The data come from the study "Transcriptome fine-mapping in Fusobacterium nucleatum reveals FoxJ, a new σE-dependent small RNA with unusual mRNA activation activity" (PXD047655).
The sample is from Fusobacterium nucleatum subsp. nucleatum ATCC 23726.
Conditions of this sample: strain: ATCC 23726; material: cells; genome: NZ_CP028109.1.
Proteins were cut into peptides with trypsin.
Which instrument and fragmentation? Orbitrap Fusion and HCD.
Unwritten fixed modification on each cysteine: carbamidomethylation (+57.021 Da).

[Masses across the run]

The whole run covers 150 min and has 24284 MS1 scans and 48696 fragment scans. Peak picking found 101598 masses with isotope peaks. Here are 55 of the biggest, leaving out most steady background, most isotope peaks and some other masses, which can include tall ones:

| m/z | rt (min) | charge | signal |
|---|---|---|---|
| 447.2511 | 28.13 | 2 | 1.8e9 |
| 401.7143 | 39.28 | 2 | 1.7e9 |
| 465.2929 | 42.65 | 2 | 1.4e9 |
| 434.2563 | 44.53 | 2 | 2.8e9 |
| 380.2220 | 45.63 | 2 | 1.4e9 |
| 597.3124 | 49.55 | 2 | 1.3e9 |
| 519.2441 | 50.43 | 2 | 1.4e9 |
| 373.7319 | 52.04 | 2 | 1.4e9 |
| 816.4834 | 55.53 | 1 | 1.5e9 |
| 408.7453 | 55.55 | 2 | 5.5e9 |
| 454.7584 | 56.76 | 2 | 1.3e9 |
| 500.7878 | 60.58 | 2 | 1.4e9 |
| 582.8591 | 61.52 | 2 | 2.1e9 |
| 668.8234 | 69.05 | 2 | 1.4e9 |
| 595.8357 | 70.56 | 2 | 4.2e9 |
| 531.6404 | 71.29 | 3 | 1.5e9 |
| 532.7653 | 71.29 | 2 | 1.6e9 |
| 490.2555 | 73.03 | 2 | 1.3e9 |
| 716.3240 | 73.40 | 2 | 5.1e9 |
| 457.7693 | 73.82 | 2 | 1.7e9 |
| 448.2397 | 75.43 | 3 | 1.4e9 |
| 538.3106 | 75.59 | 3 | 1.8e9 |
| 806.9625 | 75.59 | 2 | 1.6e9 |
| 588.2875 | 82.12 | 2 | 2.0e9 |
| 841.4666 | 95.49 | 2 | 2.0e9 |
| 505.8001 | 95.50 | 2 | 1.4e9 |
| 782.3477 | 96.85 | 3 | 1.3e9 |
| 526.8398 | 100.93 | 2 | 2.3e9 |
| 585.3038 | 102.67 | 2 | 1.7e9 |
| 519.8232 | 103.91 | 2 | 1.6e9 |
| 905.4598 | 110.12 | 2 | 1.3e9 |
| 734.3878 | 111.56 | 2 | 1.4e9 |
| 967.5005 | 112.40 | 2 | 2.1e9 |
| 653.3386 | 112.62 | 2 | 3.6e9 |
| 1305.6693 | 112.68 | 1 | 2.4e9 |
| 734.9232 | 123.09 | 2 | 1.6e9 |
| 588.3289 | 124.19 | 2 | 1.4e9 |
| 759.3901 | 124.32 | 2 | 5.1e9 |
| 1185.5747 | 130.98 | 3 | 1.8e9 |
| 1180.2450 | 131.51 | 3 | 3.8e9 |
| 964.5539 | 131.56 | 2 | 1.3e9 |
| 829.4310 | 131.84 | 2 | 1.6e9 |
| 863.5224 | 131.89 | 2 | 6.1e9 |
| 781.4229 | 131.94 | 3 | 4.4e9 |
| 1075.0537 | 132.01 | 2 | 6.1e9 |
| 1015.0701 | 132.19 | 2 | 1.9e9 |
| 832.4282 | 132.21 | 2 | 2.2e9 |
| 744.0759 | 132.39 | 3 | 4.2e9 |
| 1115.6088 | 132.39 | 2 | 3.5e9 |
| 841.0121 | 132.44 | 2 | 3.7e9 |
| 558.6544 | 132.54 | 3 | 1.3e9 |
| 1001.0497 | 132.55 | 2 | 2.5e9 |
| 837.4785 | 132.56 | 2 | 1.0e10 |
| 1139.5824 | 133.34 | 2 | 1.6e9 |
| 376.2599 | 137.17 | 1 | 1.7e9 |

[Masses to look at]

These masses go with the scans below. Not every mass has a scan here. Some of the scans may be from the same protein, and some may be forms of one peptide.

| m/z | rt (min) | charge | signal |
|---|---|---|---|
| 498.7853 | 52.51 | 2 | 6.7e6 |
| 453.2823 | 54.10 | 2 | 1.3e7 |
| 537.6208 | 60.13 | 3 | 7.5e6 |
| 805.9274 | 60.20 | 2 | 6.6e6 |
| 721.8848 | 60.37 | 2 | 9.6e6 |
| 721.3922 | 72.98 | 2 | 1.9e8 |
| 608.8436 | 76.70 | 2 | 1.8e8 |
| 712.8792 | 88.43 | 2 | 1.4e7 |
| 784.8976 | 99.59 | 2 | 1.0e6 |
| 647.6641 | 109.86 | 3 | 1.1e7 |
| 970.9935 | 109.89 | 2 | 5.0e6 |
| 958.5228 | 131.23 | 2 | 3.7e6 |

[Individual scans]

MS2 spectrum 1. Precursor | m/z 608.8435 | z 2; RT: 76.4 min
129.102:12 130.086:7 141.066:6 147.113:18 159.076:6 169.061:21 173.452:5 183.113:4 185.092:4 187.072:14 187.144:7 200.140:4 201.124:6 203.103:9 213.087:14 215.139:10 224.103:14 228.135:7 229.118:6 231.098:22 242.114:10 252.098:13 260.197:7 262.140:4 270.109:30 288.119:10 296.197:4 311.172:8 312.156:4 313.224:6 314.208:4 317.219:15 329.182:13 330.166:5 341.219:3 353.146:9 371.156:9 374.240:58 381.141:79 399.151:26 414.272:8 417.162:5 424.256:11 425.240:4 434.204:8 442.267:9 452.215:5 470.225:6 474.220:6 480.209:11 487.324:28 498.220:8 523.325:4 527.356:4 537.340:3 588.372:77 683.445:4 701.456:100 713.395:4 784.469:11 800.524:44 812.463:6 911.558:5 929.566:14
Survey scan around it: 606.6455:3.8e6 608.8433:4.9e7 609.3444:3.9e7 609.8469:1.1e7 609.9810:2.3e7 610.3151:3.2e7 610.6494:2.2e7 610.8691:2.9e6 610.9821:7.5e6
Annotation: 129.102: y(1)-H2O+; 130.086: y(1)-NH3+; 147.113: y(1)+; 159.076: a(2)+; 169.061: b(2)-H2O+; 187.072: b(2)+; 187.144: int IT-CO; 201.124: int EV-CO; 203.103: int TE-CO; 213.087: int TE-H2O; 215.139: int IT; 228.135: int IGG; 229.118: int EV; 231.098: int TE; 260.197: y(2)+; 270.109: b(3)-H2O+; 288.119: b(3)+; 296.197: int VIT-H2O; 312.156: int TEV-H2O; 314.208: int VIT; 317.219: y(3)+; 329.182: int TIGG; 330.166: int TEV; 341.219: int IGGI; 374.240: y(4)+; 399.151: b(4)-H2O+; 417.162: b(4)+; 487.324: y(5)+; 498.220: b(5)-H2O+; 588.372: y(6)+; 683.445: y(7)-H2O+; 701.456: y(7)+; 800.524: y(8)+; 911.558: y(9)-H2O+; 929.566: y(9)+
Match: EGTEVITIGGIK, probability 99%

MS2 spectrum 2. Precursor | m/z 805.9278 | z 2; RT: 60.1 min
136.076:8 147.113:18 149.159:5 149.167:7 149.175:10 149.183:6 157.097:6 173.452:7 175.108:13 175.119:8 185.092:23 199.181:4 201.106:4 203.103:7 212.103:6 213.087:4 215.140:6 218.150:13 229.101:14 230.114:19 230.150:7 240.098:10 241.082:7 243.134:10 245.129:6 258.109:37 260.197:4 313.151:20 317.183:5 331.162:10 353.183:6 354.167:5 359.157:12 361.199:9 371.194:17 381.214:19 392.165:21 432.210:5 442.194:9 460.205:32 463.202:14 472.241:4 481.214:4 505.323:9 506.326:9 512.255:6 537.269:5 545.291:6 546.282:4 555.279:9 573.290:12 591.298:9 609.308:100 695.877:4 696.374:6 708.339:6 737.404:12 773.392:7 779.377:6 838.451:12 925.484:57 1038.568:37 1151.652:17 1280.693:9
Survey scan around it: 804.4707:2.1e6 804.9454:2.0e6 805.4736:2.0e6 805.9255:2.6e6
Annotation: 136.076: imm. Y; 147.113: y(1)+; 175.108: a(2)+; 185.092: b(2)-H2O+; 201.106: int PM-CO; 203.103: b(2)+; 212.103: int TQ-H2O; 215.140: int EL-CO; 218.150: y(2)+; 229.101: int PM; 230.114: int TQ; 230.150: int TK; 240.098: int QE-H2O; 243.134: int EL; 258.109: int QE; 313.151: b(3)-H2O+; 317.183: int STK; 331.162: b(3)+; 353.183: int QEL-H2O; 359.157: int TQE; 371.194: int QEL; 381.214: y(3)+; 392.165: int PMY; 432.210: a(4)+; 442.194: b(4)-H2O+; 460.205: b(4)+; 463.202: int PMYA; 472.241: int TQEL; 512.255: y(4)+; 545.291: a(5)+; 555.279: b(5)-H2O+; 573.290: b(5)+; 609.308: y(5)+; 695.877: y(12)-H2O++; 696.374: y(12)-H2O++ isotope; 737.404: y(6)+; 838.451: y(7)+; 925.484: y(8)+; 1038.568: y(9)+; 1151.652: y(10)+; 1280.693: y(11)+
Match: TTQELISTKPMYAK, probability 99%

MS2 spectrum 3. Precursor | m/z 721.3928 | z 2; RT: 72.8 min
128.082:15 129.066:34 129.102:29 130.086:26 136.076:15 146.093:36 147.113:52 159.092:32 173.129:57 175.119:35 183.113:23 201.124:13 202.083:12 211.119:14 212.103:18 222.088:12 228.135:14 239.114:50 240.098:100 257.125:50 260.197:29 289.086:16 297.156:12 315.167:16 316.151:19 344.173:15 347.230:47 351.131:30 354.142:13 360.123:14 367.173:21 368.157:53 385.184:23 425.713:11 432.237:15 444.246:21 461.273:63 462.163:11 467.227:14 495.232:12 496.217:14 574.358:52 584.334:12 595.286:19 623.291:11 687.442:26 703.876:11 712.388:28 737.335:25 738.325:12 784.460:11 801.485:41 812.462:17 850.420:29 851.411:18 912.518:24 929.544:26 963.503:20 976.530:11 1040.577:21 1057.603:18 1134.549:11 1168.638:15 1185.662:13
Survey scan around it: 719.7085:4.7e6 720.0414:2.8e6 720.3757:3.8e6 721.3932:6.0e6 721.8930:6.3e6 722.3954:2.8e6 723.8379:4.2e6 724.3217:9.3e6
Annotation: 129.102: y(1)-H2O+; 130.086: y(1)-NH3+; 147.113: y(1)+; 173.129: int SL-CO; 183.113: int SL-H2O; 201.124: int SL; 202.083: int NS; 228.135: int NL; 239.114: b(2)-H2O+; 240.098: b(2)-NH3+; 257.125: b(2)+; 260.197: y(2)+; 297.156: int LNS-H2O; 315.167: int LNS; 347.230: y(3)+; 367.173: b(3)-H2O+; 368.157: b(3)-NH3+; 385.184: b(3)+; 444.246: y(4)-NH3+; 461.273: y(4)+; 495.232: b(4)-H2O+; 496.217: b(4)-NH3+; 574.358: y(5)+; 584.334: y(10)-H2O++; 623.291: b(5)-H2O+; 687.442: y(6)+; 712.388: prec-H2O++; 737.335: b(6)-H2O+; 738.325: b(6)-NH3+; 784.460: y(7)-NH3+; 801.485: y(7)+; 850.420: b(7)-H2O+; 851.411: b(7)-NH3+; 912.518: y(8)-NH3+; 929.544: y(8)+; 963.503: b(8)-H2O+; 1040.577: y(9)-NH3+; 1057.603: y(9)+; 1168.638: y(10)-NH3+; 1185.662: y(10)+
Match: QQQQQNLLNSLK, probability 99%

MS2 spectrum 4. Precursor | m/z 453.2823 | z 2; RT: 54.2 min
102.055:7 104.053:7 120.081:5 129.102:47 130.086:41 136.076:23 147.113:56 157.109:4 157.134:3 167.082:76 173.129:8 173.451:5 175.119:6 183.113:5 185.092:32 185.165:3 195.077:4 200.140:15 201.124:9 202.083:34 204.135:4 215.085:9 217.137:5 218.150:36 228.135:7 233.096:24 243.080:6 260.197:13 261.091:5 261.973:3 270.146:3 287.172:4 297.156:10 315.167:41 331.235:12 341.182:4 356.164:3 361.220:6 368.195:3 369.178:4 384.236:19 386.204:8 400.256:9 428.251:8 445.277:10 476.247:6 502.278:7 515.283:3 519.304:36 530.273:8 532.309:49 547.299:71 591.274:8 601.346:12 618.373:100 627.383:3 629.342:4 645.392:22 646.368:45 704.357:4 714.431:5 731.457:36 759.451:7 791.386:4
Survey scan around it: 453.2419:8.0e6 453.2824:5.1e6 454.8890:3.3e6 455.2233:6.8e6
Annotation: 129.102: y(1)-H2O+; 130.086: y(1)-NH3+; 136.076: imm. Y; 147.113: y(1)+; 228.135: int GLG; 260.197: y(2)+; 384.236: b(4)+; 519.304: a(5)+; 530.273: b(5)-NH3+; 547.299: b(5)+; 618.373: a(6)+; 629.342: b(6)-NH3+; 646.368: b(6)+; 731.457: a(7)+; 759.451: b(7)+
Match: RGLGYVLK, probability 65%

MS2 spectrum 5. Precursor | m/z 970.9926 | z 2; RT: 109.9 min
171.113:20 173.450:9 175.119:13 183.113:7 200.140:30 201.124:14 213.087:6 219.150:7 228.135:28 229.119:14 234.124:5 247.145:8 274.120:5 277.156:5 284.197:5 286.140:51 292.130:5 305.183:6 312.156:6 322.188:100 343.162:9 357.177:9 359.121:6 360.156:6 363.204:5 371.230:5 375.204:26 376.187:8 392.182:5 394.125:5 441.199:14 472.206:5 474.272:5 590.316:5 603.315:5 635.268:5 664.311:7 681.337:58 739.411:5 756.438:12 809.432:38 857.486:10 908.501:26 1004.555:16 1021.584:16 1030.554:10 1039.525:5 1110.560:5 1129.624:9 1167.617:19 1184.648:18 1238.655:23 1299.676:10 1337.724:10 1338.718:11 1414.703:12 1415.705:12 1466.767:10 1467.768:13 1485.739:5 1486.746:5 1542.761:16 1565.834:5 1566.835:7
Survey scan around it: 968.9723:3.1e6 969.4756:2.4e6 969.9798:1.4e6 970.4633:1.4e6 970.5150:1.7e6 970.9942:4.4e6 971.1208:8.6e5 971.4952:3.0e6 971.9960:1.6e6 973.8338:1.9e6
Annotation: 171.113: b(2)+; 175.119: y(1)+; 201.124: int LD-CO; 229.119: int LD; 277.156: int YL; 286.140: b(3)+; 322.188: y(2)+; 357.177: int DLGA; 359.121: int GADD; 360.156: int PFD; 392.182: int DYL; 394.125: int DDY; 664.311: y(5)-NH3+; 681.337: y(5)+; 809.432: y(6)+; 908.501: y(7)+; 1004.555: y(8)-NH3+; 1021.584: y(8)+; 1167.617: y(9)-NH3+; 1184.648: y(9)+; 1299.676: y(10)+; 1414.703: y(11)+; 1415.705: y(11)+ isotope; 1485.739: y(12)+; 1486.746: y(12)+ isotope; 1542.761: y(13)+
Match: GLDLGADDYLVKPFDFR, probability 99%
Looks chimeric with: NIFVEVAYFTPENIRK, 2+, precursor 970.52. Ions: 228.135: b(2)+; 375.204: b(3)+; 474.272: b(4)+; 603.315: b(5)+; 756.438: y(6)+; 857.486: y(7)+; 1238.655: y(10)+; 1337.724: y(11)+; 1466.767: y(12)+; 1565.834: y(13)+

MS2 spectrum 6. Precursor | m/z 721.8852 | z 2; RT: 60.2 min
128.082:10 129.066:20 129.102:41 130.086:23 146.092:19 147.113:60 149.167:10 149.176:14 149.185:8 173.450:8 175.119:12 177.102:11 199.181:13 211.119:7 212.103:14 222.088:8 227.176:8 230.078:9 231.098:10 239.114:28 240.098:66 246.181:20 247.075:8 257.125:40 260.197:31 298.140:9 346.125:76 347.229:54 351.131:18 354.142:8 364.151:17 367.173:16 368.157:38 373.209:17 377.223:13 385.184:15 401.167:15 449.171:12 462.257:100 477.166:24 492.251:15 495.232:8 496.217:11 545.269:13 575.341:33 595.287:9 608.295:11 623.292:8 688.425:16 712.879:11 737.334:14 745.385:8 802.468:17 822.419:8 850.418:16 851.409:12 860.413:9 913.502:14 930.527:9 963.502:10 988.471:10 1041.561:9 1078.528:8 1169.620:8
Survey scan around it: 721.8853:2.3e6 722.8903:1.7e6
Relative to scan 3, the neutral mass is about 0.98 Da heavier. The peaks in common include scan 3's b(2)+, b(3)+, y(1)+, y(2)+ and y(3)+. Moved by the same mass: scan 3's y(4)+ to 462.257, y(5)+ to 575.341, y(6)+ to 688.425, y(7)+ to 802.468, y(8)+ to 930.527.
Annotation: 129.102: y(1)-H2O+; 130.086: y(1)-NH3+; 147.113: y(1)+; 199.181: int LL-CO; 227.176: int LL; 239.114: b(2)-H2O+; 240.098: b(2)-NH3+; 257.125: b(2)+; 260.197: y(2)+; 347.229: y(3)+; 367.173: b(3)-H2O+; 368.157: b(3)-NH3+; 385.184: b(3)+; 462.257: y(4)+; 495.232: b(4)-H2O+; 496.217: b(4)-NH3+; 575.341: y(5)+; 623.292: b(5)-H2O+; 688.425: y(6)+; 712.879: prec-H2O++; 737.334: b(6)-H2O+; 802.468: y(7)+; 850.418: b(7)-H2O+; 851.409: b(7)-NH3+; 913.502: y(8)-NH3+; 930.527: y(8)+; 963.502: b(8)-H2O+; 1041.561: y(9)-NH3+; 1078.528: b(9)-H2O+; 1169.620: y(10)-NH3+
Match: QQQQQNLLN(deam)SLK, probability 99%

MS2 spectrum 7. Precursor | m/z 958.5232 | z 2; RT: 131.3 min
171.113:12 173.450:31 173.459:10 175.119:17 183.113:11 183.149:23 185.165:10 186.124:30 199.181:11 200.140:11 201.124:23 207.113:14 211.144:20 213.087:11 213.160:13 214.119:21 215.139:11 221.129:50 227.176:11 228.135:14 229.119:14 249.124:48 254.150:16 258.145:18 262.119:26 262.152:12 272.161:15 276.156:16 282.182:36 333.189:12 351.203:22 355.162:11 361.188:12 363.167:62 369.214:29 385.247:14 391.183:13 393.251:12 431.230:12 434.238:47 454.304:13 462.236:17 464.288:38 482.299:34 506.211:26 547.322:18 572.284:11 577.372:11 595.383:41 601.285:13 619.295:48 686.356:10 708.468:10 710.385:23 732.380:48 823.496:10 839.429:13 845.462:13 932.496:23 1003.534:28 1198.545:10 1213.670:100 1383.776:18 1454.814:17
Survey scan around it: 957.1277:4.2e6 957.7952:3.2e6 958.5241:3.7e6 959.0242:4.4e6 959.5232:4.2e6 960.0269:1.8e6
Annotation: 171.113: int VA; 183.113: int SI-H2O; 183.149: int LP-CO; 186.124: int NV-CO; 199.181: int II-CO; 201.124: int SI; 211.144: int LP; 214.119: int NV; 221.129: a(2)+; 227.176: int II; 228.135: int VAG; 229.119: int ID; 249.124: b(2)+; 254.150: int IAS-H2O; 258.145: y(2)-H2O+; 262.119: int FN; 272.161: int IAS; 276.156: y(2)+; 282.182: int PIA; 361.188: int FNV; 363.167: b(3)+; 369.214: int PIAS; 385.247: int IASI; 391.183: y(3)+; 434.238: a(4)+; 462.236: b(4)+; 482.299: int PIASI; 506.211: y(4)+; 572.284: b(6)-H2O+; 595.383: int PIASII; 601.285: y(5)-H2O+; 619.295: y(5)+; 686.356: b(7)-NH3+; 732.380: y(6)+; 845.462: y(7)+; 932.496: y(8)+; 1003.534: y(9)+; 1213.670: y(11)+; 1383.776: y(13)+; 1454.814: y(14)+
Match: TFNVAGLPIASIIIDDEK, probability 99%

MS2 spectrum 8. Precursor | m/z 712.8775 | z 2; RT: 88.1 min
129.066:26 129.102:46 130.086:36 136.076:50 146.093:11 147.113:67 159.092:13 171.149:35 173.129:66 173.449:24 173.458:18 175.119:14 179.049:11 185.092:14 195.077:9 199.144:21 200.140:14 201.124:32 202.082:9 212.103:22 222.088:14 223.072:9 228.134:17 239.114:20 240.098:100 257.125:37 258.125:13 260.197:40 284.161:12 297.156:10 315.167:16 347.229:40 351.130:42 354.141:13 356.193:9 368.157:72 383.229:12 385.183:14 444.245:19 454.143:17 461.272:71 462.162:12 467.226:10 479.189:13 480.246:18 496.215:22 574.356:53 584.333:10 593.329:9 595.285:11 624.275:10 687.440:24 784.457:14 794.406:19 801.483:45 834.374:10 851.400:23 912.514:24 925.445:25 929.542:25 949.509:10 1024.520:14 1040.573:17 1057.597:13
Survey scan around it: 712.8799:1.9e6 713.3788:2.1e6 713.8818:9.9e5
Compared with scan 3, this peptide measures about 17.03 Da lighter. Recurring here: that scan's y(2)+, y(3)+, y(4)+, y(5)+, y(6)+, y(7)+, y(8)+ and y(9)+. Shifted by that mass: that scan's b(2)+ to 240.098, b(3)+ to 368.157.
Annotation: 129.102: y(1)-H2O+; 130.086: y(1)-NH3+; 147.113: y(1)+; 173.129: int SL-CO; 200.140: int NL-CO; 201.124: int SL; 202.082: int NS; 212.103: a(2)+; 222.088: b(2)-H2O+; 223.072: b(2)-NH3+; 228.134: int NL; 240.098: b(2)+; 257.125: int QQ; 260.197: y(2)+; 297.156: int LNS-H2O; 315.167: int LNS; 347.229: y(3)+; 351.130: b(3)-NH3+; 356.193: int QNL; 368.157: b(3)+; 385.183: int QQQ; 444.245: y(4)-NH3+; 461.272: y(4)+; 479.189: b(4)-NH3+; 496.215: b(4)+; 574.356: y(5)+; 584.333: y(10)-H2O++; 593.329: y(10)++; 624.275: b(5)+; 687.440: y(6)+; 784.457: y(7)-NH3+; 801.483: y(7)+; 834.374: b(7)-NH3+; 851.400: b(7)+; 912.514: y(8)-NH3+; 929.542: y(8)+; 1040.573: y(9)-NH3+; 1057.597: y(9)+
Match: (pyro)-QQQQQNLLNSLK, probability 99%

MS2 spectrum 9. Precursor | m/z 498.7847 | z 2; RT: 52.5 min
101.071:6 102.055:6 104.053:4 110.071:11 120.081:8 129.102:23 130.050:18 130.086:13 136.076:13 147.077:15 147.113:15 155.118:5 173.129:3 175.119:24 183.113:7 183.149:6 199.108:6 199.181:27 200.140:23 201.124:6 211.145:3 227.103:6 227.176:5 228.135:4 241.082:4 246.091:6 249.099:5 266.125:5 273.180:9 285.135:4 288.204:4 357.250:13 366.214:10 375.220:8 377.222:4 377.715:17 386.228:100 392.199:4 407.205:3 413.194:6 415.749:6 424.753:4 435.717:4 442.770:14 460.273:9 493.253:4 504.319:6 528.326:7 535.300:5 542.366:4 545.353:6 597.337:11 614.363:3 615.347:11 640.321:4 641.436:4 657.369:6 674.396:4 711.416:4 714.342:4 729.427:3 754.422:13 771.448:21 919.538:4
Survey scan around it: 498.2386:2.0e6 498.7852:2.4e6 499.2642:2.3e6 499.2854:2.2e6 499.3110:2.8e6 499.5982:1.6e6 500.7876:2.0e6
Annotation: 101.071: imm. Q; 110.071: imm. H; 120.081: imm. F; 129.102: y(1)-H2O+; 130.086: y(1)-NH3+; 147.113: y(1)+; 200.140: a(2)+; 228.135: b(2)+; 357.250: y(3)+; 493.253: b(4)+; 504.319: y(4)+; 640.321: b(5)+
Match: NIQHFPIK, probability 99%

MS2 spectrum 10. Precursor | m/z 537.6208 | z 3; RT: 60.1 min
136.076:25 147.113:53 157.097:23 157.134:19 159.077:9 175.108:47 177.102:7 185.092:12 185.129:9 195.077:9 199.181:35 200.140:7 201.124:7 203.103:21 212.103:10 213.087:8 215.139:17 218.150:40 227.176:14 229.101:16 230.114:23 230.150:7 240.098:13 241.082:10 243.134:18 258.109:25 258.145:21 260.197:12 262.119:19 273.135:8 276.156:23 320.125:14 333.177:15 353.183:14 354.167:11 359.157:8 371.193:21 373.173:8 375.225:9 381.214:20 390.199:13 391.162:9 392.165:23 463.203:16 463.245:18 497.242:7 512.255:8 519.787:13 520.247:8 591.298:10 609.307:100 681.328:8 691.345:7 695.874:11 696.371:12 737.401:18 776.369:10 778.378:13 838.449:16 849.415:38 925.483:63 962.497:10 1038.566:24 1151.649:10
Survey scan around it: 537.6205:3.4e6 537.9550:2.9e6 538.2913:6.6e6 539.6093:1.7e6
The same neutral mass as scan 2, in a different charge state and at about the same time. Recurring here: that scan's y(3)+, y(4)+, y(5)+, y(6)+, y(7)+, y(8)+, y(9)+ and y(10)+.
Annotation: 136.076: imm. Y; 147.113: y(1)+; 175.108: a(2)+; 185.092: b(2)-H2O+; 199.181: int LI-CO; 200.140: y(2)-H2O+; 201.124: y(2)-NH3+; 203.103: b(2)+; 212.103: int TQ-H2O; 215.139: int EL-CO; 218.150: y(2)+; 227.176: int LI; 229.101: int PM; 230.114: int TQ; 230.150: int TK; 240.098: int QE-H2O; 243.134: int EL; 258.109: int QE; 353.183: int QEL-H2O; 359.157: int TQE; 371.193: int QEL; 381.214: y(3)+; 392.165: int PMY; 463.203: int PMYA; 463.245: y(8)++; 512.255: y(4)+; 519.787: y(9)++; 609.307: y(5)+; 695.874: y(12)-H2O++; 696.371: y(12)-NH3++; 737.401: y(6)+; 838.449: y(7)+; 925.483: y(8)+; 1038.566: y(9)+; 1151.649: y(10)+
Match: TTQELISTKPMYAK, probability 99%

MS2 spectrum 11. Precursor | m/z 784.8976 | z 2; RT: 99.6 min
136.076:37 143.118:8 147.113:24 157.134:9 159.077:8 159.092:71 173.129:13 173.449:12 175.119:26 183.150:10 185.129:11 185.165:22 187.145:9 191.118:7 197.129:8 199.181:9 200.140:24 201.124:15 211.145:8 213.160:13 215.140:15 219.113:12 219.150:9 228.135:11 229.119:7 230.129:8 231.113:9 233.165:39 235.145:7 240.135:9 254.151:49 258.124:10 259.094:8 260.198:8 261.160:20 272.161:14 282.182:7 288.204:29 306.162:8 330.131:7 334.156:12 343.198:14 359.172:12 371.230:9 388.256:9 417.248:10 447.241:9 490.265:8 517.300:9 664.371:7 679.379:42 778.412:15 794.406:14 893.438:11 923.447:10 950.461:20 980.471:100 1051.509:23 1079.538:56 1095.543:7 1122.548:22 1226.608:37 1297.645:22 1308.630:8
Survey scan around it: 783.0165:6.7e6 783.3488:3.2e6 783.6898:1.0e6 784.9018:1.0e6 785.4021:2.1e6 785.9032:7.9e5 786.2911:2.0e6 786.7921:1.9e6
Annotation: 136.076: imm. Y; 157.134: int IA-CO; 159.077: b(2)+; 175.119: y(1)+; 185.129: int IA; 187.145: int TI-CO; 191.118: int AF-CO; 197.129: int TI-H2O; 201.124: int VE-CO; 215.140: int TI; 219.113: int AF; 229.119: int VE; 254.151: b(3)-H2O+; 272.161: b(3)+; 288.204: y(2)+; 343.198: b(4)+; 417.248: y(3)+; 490.265: b(5)+; 679.379: y(5)+; 794.406: y(6)+; 923.447: y(7)+; 980.471: y(8)+; 1079.538: y(9)+; 1226.608: y(10)+; 1297.645: y(11)+
Match: GTIAFVGEDYVEIR, probability 90%

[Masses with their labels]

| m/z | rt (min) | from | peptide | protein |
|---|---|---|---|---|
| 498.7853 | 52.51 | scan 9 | NIQHFPIK | malY |
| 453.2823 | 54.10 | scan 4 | RGLGYVLK (uncertain) | Response regulator receiver domain protein (D5RAJ4), if the peptide is right |
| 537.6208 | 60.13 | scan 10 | TTQELISTKPMYAK | Organic solvent tolerance-like N-terminal domain-containing protein (D5RBP7) |
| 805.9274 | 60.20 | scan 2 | TTQELISTKPMYAK | Organic solvent tolerance-like N-terminal domain-containing protein (D5RBP7) |
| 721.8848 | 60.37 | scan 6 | QQQQQNLLN(deam)SLK | yajC |
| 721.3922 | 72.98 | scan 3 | QQQQQNLLNSLK | yajC |
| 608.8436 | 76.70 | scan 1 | EGTEVITIGGIK | yajC |
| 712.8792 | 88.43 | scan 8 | (pyro)-QQQQQNLLNSLK | yajC |
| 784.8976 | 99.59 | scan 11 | GTIAFVGEDYVEIR | yajC |
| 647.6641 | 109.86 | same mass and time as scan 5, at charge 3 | GLDLGADDYLVKPFDFR | Response regulator receiver domain protein (D5RAJ4) |
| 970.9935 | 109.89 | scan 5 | GLDLGADDYLVKPFDFR | Response regulator receiver domain protein (D5RAJ4) |
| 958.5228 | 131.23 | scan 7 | TFNVAGLPIASIIIDDEK | malY |

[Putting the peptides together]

- Scans 1, 3, 6, 8 and 11: 3 peptides of Preprotein translocase, YajC subunit (yajC, D5RBU1). These scans cover residues 49-86 of its 109 residues.
- Scans 7 and 9: 2 peptides of cysteine-S-conjugate beta-lyase (malY, D5RBJ3). These scans cover residues 214-221 and 238-255 of its 398 residues.